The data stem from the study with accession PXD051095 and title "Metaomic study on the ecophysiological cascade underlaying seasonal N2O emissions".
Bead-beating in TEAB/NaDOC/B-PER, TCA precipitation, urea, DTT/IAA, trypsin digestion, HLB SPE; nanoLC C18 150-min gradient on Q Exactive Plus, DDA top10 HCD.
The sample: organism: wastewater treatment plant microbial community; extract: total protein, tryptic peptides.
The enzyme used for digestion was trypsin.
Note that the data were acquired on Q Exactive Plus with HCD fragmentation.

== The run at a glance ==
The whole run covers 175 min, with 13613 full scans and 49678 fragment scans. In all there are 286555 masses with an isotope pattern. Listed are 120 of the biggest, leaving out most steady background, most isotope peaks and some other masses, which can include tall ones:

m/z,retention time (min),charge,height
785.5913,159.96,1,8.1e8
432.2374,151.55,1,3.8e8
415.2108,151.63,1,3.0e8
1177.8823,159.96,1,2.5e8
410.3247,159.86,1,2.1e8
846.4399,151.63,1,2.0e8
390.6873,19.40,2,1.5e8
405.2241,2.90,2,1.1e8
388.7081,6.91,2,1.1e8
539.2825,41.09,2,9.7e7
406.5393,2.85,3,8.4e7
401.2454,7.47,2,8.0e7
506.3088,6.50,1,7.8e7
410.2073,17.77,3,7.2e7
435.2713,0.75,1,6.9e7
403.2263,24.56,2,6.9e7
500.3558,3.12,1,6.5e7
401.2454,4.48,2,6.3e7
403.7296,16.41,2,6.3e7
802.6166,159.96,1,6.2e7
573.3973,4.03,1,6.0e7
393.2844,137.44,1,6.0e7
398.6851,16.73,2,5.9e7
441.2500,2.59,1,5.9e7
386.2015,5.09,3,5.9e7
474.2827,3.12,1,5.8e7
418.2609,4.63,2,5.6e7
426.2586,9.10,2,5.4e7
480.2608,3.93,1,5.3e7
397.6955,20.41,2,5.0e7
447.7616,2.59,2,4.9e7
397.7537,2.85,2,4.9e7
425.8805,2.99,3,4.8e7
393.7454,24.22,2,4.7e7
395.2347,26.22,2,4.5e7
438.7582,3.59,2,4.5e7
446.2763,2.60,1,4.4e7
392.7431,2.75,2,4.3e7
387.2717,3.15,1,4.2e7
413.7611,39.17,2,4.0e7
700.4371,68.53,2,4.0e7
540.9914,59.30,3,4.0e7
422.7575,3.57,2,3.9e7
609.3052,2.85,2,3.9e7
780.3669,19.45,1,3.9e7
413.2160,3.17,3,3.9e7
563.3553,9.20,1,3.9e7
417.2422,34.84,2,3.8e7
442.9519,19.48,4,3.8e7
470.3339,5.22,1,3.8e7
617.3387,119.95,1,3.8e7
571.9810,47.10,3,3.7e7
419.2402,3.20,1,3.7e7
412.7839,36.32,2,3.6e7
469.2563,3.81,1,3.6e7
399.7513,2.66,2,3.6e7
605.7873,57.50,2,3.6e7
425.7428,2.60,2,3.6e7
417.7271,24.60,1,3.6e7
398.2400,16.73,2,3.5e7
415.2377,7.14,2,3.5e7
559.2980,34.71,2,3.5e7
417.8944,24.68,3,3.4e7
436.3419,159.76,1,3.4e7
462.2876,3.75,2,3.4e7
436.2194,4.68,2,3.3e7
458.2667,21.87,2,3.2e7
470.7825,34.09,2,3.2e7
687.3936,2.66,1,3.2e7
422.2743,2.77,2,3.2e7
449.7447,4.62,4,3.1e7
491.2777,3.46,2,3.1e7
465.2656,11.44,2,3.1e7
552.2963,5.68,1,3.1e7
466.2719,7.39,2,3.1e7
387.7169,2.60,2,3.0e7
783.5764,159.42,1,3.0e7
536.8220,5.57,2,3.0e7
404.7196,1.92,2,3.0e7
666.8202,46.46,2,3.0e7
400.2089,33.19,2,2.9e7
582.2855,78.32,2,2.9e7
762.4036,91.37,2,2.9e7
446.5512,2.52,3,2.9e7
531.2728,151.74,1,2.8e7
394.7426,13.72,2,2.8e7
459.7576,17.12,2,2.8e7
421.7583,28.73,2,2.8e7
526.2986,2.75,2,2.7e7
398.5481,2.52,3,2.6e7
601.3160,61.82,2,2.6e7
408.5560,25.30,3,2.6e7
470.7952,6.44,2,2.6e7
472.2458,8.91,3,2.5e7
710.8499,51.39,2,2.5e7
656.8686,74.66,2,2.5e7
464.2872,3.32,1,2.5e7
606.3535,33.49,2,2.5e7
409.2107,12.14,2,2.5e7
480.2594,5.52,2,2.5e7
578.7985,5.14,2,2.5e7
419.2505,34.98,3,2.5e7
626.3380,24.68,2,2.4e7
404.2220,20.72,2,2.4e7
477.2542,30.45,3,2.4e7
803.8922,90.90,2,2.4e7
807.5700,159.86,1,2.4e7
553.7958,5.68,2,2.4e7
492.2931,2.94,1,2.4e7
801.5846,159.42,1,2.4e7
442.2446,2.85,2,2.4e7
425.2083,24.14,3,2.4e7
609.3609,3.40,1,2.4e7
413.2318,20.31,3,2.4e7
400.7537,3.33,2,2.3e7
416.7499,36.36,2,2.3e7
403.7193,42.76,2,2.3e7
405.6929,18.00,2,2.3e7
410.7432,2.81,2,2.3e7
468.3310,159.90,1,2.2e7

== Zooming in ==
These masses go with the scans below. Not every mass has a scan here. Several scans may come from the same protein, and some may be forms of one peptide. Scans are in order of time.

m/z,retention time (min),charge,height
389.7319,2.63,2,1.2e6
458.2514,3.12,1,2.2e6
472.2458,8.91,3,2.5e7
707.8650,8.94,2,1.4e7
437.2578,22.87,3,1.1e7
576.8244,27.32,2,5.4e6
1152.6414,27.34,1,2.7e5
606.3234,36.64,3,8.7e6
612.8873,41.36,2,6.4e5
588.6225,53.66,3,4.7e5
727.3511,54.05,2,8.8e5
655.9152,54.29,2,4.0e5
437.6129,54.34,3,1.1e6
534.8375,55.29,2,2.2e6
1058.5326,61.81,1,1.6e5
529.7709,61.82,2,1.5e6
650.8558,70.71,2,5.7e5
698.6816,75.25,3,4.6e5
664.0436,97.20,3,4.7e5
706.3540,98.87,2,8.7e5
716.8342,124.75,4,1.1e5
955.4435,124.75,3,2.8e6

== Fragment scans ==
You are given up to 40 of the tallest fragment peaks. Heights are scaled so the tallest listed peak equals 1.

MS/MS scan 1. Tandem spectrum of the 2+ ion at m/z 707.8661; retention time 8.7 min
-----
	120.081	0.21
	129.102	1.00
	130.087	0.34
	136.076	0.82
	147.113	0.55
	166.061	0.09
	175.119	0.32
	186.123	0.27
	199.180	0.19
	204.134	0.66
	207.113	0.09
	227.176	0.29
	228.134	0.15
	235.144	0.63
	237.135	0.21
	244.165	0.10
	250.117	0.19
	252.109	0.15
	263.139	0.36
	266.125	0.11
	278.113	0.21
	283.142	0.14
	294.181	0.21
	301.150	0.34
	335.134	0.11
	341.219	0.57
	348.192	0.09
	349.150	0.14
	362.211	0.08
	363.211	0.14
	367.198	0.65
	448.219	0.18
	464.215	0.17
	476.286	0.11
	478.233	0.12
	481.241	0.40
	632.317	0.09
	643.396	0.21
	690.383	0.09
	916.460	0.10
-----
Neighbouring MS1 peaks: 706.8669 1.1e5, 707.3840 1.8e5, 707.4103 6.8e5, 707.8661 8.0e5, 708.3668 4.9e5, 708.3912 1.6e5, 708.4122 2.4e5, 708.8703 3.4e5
Annotation: 147.113 (y(1) +K), 204.134 (y(2) +G), 367.198 (y(3) +Y), 632.317 (y(5) +HQ), 916.460 (y(8) +NVA), 263.139 (b(2) +YV), 362.211 (b(3) +V), 129.102 (y(1)-18), 130.087 (y(1)-17), 186.123 (y(2)-18), 478.233 (y(4)-17), 235.144 (a(2)), 237.135 (internal VH), 252.109 (internal HN), 266.125 (internal HQ), 349.150 (internal QYG), 136.076 (Y immonium)
Proposed sequence: YVVHNVAHQYGK
Probability correct: 99%
Other candidates: n/a
From: Glutamine synthetase (ACCUM_2337, A0A5S4EI63, Candidatus Accumulibacter)

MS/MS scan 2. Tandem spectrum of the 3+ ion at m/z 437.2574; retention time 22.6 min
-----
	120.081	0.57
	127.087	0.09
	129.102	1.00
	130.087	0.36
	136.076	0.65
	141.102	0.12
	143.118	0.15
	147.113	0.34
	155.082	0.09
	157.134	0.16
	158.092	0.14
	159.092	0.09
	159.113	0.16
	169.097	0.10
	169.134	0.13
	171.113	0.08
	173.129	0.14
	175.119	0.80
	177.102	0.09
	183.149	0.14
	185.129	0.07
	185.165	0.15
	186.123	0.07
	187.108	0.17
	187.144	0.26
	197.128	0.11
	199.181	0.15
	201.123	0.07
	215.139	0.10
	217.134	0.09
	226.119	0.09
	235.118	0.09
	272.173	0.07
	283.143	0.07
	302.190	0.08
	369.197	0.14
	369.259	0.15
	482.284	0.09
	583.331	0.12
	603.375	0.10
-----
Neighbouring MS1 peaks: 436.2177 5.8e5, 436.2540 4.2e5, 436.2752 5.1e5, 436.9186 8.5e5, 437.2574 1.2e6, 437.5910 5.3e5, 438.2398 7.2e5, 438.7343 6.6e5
Annotation: none
Proposed sequence: no peptide assigned

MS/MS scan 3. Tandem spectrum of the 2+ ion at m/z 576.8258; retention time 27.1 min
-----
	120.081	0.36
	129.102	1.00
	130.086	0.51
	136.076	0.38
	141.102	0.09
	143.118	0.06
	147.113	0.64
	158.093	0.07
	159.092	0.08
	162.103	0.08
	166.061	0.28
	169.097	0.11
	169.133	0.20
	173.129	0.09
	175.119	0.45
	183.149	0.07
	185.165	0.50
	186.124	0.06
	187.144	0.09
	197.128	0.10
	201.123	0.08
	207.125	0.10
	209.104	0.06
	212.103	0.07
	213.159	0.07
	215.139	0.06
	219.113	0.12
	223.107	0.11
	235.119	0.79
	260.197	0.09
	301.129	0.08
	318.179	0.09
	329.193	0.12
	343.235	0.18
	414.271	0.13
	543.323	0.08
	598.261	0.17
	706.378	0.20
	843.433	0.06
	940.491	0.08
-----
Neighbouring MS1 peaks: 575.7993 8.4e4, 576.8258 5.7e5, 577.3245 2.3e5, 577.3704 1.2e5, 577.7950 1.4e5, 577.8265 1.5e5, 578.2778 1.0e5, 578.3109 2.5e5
Annotation: 147.113 (y(1) +K), 343.235 (y(3) +PV), 414.271 (y(4) +A), 706.378 (y(6) +YE), 843.433 (y(7) +H), 940.491 (y(8) +P), 213.159 (b(2) +LV), 129.102 (y(1)-18), 130.086 (y(1)-17), 185.165 (a(2)), 598.261 (internal PHYEA), 136.076 (Y immonium)
Proposed sequence: LVPHYEAPVK
Probability correct: 99%
Other candidates: n/a
From: Glutamine synthetase (ACCUM_2337, A0A5S4EI63, Candidatus Accumulibacter)

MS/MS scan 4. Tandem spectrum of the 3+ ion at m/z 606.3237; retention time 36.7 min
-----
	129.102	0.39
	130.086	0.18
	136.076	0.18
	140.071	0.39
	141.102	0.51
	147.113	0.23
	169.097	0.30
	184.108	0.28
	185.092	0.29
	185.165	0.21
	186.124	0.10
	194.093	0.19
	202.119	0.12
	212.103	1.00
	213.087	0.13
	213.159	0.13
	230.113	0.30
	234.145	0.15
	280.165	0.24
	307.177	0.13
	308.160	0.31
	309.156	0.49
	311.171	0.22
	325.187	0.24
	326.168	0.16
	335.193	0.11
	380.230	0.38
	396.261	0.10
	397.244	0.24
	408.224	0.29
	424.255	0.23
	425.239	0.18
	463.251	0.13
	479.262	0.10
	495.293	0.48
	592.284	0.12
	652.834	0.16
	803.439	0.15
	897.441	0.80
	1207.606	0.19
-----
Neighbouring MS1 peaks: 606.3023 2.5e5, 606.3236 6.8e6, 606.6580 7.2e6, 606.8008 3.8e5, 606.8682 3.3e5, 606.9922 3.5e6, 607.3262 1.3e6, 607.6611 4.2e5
Annotation: 803.439 (y(15)(2+)), 212.103 (b(2) +NP), 311.171 (b(3) +V), 424.255 (b(4) +L), 194.093 (b(2)-18), 184.108 (a(2)), 396.261 (a(4))
Proposed sequence: NPVLM(+15.99)ASAMRKAVEAGR
Probability correct: 45%
Other candidates: NPVLMASAM(+15.99)RKAVEAGR 15%; none of these 40%
Same sequence; the site is what is uncertain.
From: Thiazole synthase (thiG, A0A285BUZ2, Nitrosomonas ureae), if the peptide is right

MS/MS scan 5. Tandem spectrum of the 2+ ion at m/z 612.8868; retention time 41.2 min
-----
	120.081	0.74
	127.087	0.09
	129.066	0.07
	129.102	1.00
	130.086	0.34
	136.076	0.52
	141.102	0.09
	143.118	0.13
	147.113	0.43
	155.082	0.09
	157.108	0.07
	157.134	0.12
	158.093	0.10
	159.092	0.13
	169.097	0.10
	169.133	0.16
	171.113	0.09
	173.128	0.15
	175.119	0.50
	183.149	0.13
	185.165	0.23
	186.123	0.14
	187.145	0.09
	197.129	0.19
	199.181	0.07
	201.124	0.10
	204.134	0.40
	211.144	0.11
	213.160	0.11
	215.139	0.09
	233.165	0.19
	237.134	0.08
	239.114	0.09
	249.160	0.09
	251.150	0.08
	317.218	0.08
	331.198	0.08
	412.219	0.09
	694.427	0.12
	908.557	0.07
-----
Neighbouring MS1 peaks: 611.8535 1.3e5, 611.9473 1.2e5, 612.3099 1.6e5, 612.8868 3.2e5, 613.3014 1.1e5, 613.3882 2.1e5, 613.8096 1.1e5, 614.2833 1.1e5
Annotation: 147.113 (y(1) +K), 204.134 (y(2) +G), 317.218 (y(3) +I), 694.427 (b(6)), 908.557 (b(8) +IT), 129.102 (y(1)-18), 130.086 (y(1)-17), 186.123 (y(2)-18)
Proposed sequence: RVVEPLITIGK
Probability correct: 45%
Other candidates: RVVEPIITLGK 45%
The sequence fits with Ile and with Leu.
From: Large ribosomal subunit protein bL17 (rplQ, A0A6A7RV58, Candidatus Accumulibacter)

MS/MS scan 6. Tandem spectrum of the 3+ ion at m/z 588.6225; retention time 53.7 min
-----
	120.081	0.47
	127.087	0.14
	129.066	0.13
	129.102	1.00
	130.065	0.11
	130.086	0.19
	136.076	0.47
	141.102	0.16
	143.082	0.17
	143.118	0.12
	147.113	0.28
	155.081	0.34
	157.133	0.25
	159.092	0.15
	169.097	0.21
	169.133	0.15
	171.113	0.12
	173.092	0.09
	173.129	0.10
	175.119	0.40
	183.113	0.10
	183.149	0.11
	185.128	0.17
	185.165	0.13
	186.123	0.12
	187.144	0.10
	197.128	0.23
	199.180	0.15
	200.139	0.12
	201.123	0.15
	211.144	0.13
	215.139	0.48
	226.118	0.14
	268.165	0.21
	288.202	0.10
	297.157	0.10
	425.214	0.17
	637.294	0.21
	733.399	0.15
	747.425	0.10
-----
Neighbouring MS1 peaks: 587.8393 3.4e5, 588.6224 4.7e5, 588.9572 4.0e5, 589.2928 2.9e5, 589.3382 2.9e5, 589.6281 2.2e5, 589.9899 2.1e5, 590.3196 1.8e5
Annotation: 175.119 (y(1) +R), 425.214 (y(3) +YS), 637.294 (y(5) +PD), 215.139 (a(2)), 268.165 (internal IPG), 136.076 (Y immonium)
Proposed sequence: EIPGIMEGTAKPDYSR
Probability correct: 60%
Other candidates: none of these 40%
From: K(+)-insensitive pyrophosphate-energized proton pump (hppA, A0A1H5S673, Nitrosomonas ureae), if the peptide is right

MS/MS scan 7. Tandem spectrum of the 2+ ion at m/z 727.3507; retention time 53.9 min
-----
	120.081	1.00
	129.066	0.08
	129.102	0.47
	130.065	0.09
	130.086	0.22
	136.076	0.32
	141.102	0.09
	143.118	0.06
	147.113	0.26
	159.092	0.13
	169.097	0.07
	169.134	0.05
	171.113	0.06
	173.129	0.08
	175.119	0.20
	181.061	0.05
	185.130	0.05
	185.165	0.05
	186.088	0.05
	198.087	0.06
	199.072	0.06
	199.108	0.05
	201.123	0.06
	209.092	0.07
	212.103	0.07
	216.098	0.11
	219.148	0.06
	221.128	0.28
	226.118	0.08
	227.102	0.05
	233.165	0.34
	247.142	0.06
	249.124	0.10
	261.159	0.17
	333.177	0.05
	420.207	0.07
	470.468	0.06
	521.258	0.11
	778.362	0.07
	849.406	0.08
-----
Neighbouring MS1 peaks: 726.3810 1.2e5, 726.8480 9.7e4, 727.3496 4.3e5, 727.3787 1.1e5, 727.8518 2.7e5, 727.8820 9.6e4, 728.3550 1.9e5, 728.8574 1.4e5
Annotation: 147.113 (y(1) +K), 333.177 (y(3) +GE), 420.207 (y(4) +S), 521.258 (y(5) +T), 778.362 (y(7) +AW), 849.406 (y(8) +A), 261.159 (b(2) +IF), 129.102 (y(1)-18), 130.086 (y(1)-17), 233.165 (a(2)), 198.087 (internal SQ-18), 216.098 (internal SQ), 120.081 (F immonium), 159.092 (W immonium)
Proposed sequence: IFSQEAAWTSGEK
Probability correct: 99%
Other candidates: n/a
From: Glutamine synthetase (ACCUM_2337, A0A5S4EI63, Candidatus Accumulibacter)

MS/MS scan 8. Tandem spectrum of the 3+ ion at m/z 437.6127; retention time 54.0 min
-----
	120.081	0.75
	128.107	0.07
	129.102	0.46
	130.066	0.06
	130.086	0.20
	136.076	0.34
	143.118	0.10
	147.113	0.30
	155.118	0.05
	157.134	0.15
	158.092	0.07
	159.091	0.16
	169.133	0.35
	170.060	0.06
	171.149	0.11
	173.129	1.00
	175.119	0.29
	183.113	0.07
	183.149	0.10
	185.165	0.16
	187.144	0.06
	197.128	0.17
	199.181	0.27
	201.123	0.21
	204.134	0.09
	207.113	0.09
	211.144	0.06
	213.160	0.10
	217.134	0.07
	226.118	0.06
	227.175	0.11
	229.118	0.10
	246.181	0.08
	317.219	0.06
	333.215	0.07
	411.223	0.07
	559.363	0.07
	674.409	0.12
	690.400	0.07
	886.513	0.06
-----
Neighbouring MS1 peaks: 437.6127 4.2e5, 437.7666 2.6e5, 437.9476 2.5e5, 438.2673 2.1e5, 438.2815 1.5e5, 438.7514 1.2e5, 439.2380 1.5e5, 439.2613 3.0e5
Annotation: 147.113 (y(1) +K), 559.363 (y(5)), 690.400 (y(6) +M), 886.513 (y(8) +PV), 227.175 (b(2) +IL), 129.102 (y(1)-18), 130.086 (y(1)-17), 199.181 (a(2))
Proposed sequence: ILVVPVMGLNKK
Probability correct: 90%
Other candidates: n/a
From: Uncharacterized protein (SAMN06296273_0456, A0A285BVY4, Nitrosomonas ureae)

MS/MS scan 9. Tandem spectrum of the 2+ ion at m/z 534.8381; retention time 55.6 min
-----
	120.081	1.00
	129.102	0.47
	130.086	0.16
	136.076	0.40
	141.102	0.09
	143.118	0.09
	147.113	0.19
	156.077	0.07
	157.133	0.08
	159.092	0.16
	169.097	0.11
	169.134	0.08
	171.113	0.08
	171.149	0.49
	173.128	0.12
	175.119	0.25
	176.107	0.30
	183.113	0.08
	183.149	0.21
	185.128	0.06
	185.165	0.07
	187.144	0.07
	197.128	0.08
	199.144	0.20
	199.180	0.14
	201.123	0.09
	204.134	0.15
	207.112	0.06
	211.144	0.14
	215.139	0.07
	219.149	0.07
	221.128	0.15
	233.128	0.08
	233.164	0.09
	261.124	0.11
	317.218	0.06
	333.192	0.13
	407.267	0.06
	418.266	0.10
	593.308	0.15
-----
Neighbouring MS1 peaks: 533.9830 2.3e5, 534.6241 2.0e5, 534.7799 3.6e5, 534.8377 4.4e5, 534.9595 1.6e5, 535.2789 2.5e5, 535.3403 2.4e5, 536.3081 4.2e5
Annotation: 147.113 (y(1) +K), 204.134 (y(2) +G), 317.218 (y(3) +I), 418.266 (y(4) +T), 199.144 (b(2) +VV), 129.102 (y(1)-18), 130.086 (y(1)-17), 171.149 (a(2))
Proposed sequence: VVEPLITIGK
Probability correct: 50%
Other candidates: VVEPIITLGK 50%
The sequence fits with Ile and with Leu.
From: Large ribosomal subunit protein bL17 (rplQ, A0A6A7RV58, Candidatus Accumulibacter)

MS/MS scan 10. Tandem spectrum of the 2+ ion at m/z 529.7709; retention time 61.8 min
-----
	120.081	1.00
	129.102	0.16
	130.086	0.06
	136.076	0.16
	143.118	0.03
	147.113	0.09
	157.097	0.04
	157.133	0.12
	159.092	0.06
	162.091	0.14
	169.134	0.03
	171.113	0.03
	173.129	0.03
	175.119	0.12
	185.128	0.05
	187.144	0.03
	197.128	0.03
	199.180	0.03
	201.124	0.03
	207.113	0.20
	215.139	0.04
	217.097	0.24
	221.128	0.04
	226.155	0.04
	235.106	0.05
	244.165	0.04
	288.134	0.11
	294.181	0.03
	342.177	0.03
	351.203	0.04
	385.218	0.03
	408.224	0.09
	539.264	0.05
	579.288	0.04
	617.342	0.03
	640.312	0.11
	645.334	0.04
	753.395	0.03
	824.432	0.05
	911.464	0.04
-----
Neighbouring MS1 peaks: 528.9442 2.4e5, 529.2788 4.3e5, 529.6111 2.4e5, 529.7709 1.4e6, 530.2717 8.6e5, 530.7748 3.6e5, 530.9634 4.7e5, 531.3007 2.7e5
Annotation: 147.113 (y(1) +K), 294.181 (y(2) +F), 351.203 (y(3) +G), 408.224 (y(4) +G), 539.264 (y(5) +M), 640.312 (y(6) +T), 753.395 (y(7) +I), 824.432 (y(8) +A), 911.464 (y(9) +S), 235.106 (b(2) +FS), 129.102 (y(1)-18), 130.086 (y(1)-17), 217.097 (b(2)-18), 288.134 (b(3)-18), 207.113 (a(2)), 157.133 (internal AI-28), 185.128 (internal AI), 187.144 (internal IT-28), 197.128 (internal IT-18), 215.139 (internal IT), 120.081 (F immonium)
Proposed sequence: FSAITMGGFK
Probability correct: 99%
Other candidates: n/a
From: Cold shock-like protein CspA (CRU78_01860, A0A6A7RR16, Candidatus Accumulibacter)

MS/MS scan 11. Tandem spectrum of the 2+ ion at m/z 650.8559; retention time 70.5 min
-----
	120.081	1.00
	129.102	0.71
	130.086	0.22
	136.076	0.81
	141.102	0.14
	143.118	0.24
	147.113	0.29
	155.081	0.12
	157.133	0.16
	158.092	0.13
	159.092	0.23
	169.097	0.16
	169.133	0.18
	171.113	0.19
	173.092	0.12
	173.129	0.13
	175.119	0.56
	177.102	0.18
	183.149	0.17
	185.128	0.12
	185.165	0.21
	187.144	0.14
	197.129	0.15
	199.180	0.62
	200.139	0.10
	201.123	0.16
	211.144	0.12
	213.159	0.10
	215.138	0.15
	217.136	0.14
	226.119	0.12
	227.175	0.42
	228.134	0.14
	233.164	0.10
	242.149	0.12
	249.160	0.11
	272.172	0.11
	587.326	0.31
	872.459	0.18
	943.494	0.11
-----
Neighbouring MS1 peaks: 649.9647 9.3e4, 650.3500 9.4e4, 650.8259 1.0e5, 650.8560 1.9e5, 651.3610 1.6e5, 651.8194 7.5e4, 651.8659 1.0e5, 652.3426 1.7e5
Annotation: 175.119 (y(1) +R), 587.326 (y(5)), 872.459 (y(8) +GLD), 943.494 (y(9) +A), 227.175 (b(2) +LL), 158.092 (y(1)-17), 199.180 (a(2)), 242.149 (internal AGL)
Proposed sequence: LLMAGLDGIQNR
Probability correct: 85%
Other candidates: none of these 15%
From: Glutamine synthetase (ACCUM_2337, A0A5S4EI63, Candidatus Accumulibacter)

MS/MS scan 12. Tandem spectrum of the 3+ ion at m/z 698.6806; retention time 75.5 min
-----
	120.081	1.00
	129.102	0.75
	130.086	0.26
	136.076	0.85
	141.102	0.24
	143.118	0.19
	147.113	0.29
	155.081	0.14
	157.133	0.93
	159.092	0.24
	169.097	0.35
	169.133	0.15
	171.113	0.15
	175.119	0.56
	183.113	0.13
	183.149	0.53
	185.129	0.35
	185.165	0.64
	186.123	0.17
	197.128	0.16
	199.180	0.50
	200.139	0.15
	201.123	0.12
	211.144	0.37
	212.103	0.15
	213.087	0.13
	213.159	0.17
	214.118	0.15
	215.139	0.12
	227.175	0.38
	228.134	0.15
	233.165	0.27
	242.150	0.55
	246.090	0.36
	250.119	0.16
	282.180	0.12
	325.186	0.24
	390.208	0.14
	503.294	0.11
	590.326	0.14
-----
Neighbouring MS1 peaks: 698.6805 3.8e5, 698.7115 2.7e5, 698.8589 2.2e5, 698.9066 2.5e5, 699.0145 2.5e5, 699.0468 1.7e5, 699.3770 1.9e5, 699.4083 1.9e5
Annotation: 175.119 (y(1) +R), 390.208 (y(3) +SQ), 503.294 (y(4) +L), 590.326 (y(5) +S), 185.129 (b(2) +AI), 242.150 (b(3) +G), 157.133 (a(2)), 282.180 (internal API), 325.186 (internal PIN), 159.092 (W immonium)
Proposed sequence: AIGAPINIWNDHSDSLSQR
Probability correct: 90%
Other candidates: n/a
From: Pyruvate:ferredoxin oxidoreductase, alpha subunit (ACCUM_3592, A0A5S4ENP0, Candidatus Accumulibacter)

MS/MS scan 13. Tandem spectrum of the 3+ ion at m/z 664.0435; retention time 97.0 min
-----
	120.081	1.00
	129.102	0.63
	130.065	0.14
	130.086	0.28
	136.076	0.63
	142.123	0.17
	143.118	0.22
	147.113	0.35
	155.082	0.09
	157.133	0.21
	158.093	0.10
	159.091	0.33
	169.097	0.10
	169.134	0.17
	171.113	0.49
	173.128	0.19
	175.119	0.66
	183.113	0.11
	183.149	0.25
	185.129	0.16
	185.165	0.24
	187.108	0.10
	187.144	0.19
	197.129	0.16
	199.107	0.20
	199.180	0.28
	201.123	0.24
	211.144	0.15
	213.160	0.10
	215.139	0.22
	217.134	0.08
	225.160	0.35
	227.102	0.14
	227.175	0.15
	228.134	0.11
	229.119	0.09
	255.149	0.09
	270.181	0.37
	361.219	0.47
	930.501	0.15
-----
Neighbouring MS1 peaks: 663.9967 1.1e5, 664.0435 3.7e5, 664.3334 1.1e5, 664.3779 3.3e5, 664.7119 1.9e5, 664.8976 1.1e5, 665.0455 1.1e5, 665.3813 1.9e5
Annotation: 175.119 (y(1) +R), 361.219 (y(3) +SV), 930.501 (y(8)), 171.113 (b(2) +IG), 270.181 (b(3) +V), 158.093 (y(1)-17), 143.118 (a(2)), 169.097 (internal SV-18), 183.149 (internal PI-28), 185.165 (internal VL-28), 187.108 (internal SV), 187.144 (internal IT-28), 197.129 (internal IT-18), 201.123 (internal ID-28), 211.144 (internal PI), 213.160 (internal VL), 215.139 (internal IT), 229.119 (internal ID), 120.081 (F immonium), 136.076 (Y immonium)
Proposed sequence: IGVLGITSYRPFPIDSVR
Probability correct: 90%
Other candidates: n/a
From: Pyruvate:ferredoxin oxidoreductase, alpha subunit (ACCUM_3592, A0A5S4ENP0, Candidatus Accumulibacter)

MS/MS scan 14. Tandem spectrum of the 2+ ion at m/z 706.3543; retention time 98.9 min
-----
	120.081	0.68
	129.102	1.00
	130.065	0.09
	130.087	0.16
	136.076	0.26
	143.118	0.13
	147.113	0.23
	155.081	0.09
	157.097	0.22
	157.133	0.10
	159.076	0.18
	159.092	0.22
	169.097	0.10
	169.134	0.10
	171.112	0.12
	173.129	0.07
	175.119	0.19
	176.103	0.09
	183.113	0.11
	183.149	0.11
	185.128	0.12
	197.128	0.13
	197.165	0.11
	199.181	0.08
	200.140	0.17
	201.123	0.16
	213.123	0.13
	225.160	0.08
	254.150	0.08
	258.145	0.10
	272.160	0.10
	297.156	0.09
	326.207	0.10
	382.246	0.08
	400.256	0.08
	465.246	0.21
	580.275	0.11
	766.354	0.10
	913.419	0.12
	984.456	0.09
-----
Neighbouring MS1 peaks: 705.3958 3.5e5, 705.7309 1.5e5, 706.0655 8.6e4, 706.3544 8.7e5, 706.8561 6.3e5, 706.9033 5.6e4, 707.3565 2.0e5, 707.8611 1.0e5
Annotation: 147.113 (y(1) +K), 465.246 (y(4) +NGF), 580.275 (y(5) +D), 766.354 (y(6) +W), 913.419 (y(7) +F), 984.456 (y(8) +A), 157.097 (b(2) +GV), 258.145 (b(3) +T), 130.087 (y(1)-17), 297.156 (b(4)-18), 129.102 (a(2)), 143.118 (internal GL-28), 157.133 (internal LA-28), 159.076 (internal TG), 171.112 (internal GL), 173.129 (internal VT-28), 183.113 (internal VT-18), 185.128 (internal LA), 201.123 (internal VT), 254.150 (internal TGL-18), 272.160 (internal TGL), 120.081 (F immonium), 159.092 (W immonium)
Proposed sequence: GVTGLAFWDNGFK
Probability correct: 99%
Other candidates: n/a
From: a variant or close relative of C4-dicarboxylate-binding periplasmic protein (dctP, A0A084Y6G2, Candidatus Accumulibacter)

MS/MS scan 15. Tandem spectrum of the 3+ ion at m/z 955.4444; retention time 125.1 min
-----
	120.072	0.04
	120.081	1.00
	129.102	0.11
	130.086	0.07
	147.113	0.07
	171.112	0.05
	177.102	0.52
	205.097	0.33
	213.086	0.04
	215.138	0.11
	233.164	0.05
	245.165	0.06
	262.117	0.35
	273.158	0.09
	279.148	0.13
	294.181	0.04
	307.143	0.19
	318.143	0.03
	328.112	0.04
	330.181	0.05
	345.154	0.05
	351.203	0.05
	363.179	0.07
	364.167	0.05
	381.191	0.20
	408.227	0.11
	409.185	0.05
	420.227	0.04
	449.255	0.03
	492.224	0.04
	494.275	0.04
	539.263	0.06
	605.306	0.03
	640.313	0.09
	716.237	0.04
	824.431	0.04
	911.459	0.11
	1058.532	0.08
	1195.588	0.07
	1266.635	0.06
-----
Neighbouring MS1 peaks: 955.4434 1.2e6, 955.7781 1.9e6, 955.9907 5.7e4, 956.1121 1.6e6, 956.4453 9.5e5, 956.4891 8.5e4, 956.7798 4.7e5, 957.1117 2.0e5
Against scan 10, this peptide measures about 1805.78 Da heavier. The peaks in common include scan 10's y(1), y(2), y(3), y(4), y(5), y(6), y(8) and y(9).
Annotation: 147.113 (y(1) +K), 294.181 (y(2) +F), 351.203 (y(3) +G), 408.227 (y(4) +G), 539.263 (y(5) +M), 640.313 (y(6) +T), 824.431 (y(8) +AI), 911.459 (y(9) +S), 1058.532 (y(10) +F), 1195.588 (y(11) +H), 1266.635 (y(12) +A), 205.097 (b(2) +GF), 262.117 (b(3) +G), 409.185 (b(4) +F), 129.102 (y(1)-18), 130.086 (y(1)-17), 605.306 (b(6)-18), 177.102 (a(2)), 381.191 (a(4)), 213.086 (internal PD), 215.138 (internal IT), 328.112 (internal PDD), 120.081 (F immonium)
Proposed sequence: GFGFITPDDGSEDLFAHFSAITMGGFK
Probability correct: 99%
Other candidates: n/a
From: Cold shock-like protein CspA (CRU78_01860, A0A6A7RR16, Candidatus Accumulibacter)

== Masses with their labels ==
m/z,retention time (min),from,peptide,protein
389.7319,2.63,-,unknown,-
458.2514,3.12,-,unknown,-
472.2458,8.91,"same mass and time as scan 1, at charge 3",YVVHNVAHQYGK,Glutamine synthetase (A0A5S4EI63)
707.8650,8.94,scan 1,YVVHNVAHQYGK,Glutamine synthetase (A0A5S4EI63)
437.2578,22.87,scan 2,unknown,-
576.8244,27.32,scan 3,LVPHYEAPVK,Glutamine synthetase (A0A5S4EI63)
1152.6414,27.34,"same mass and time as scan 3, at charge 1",LVPHYEAPVK,Glutamine synthetase (A0A5S4EI63)
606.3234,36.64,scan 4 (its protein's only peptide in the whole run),NPVLM(+15.99)ASAMRKAVEAGR (only a guess),"thiG, if the peptide is right (rests on one peptide)"
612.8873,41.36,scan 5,RVVEPLITIGK (I or L uncertain),rplQ
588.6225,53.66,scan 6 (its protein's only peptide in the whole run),EIPGIMEGTAKPDYSR (uncertain),"hppA, if the peptide is right (rests on one peptide)"
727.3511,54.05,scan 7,IFSQEAAWTSGEK,Glutamine synthetase (A0A5S4EI63)
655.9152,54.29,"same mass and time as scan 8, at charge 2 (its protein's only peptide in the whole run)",ILVVPVMGLNKK,Uncharacterized protein (A0A285BVY4) (rests on one peptide)
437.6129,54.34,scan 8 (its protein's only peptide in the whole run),ILVVPVMGLNKK,Uncharacterized protein (A0A285BVY4) (rests on one peptide)
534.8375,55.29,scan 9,VVEPLITIGK (I or L uncertain),rplQ
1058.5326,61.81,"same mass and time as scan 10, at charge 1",FSAITMGGFK,Cold shock-like protein CspA (A0A6A7RR16)
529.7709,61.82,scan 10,FSAITMGGFK,Cold shock-like protein CspA (A0A6A7RR16)
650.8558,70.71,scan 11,LLMAGLDGIQNR,Glutamine synthetase (A0A5S4EI63)
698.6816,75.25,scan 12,AIGAPINIWNDHSDSLSQR,"Pyruvate:ferredoxin oxidoreductase, alpha subunit (A0A5S4ENP0)"
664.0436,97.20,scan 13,IGVLGITSYRPFPIDSVR,"Pyruvate:ferredoxin oxidoreductase, alpha subunit (A0A5S4ENP0)"
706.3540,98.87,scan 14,GVTGLAFWDNGFK,a variant or close relative of dctP
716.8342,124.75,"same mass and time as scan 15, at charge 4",GFGFITPDDGSEDLFAHFSAITMGGFK,Cold shock-like protein CspA (A0A6A7RR16)
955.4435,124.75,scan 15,GFGFITPDDGSEDLFAHFSAITMGGFK,Cold shock-like protein CspA (A0A6A7RR16)

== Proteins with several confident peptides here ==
- Scans 1, 3, 7 and 11: 4 peptides of Glutamine synthetase (ACCUM_2337, A0A5S4EI63, Candidatus Accumulibacter). These scans cover residues 153-165, 243-254, 325-334 and 377-388 of its 471 residues.
- Scans 5 and 9: 2 peptides of Large ribosomal subunit protein bL17 (rplQ, A0A6A7RV58, Candidatus Accumulibacter). These scans cover residues 46-56 of its 129 residues.
- Scans 10 and 15: 2 peptides of Cold shock-like protein CspA (CRU78_01860, A0A6A7RR16, Candidatus Accumulibacter). These scans cover residues 14-40 of its 67 residues.
- Scans 12 and 13: 2 peptides of Pyruvate:ferredoxin oxidoreductase, alpha subunit (ACCUM_3592, A0A5S4ENP0, Candidatus Accumulibacter). These scans cover residues 109-127 and 287-304 of its 417 residues.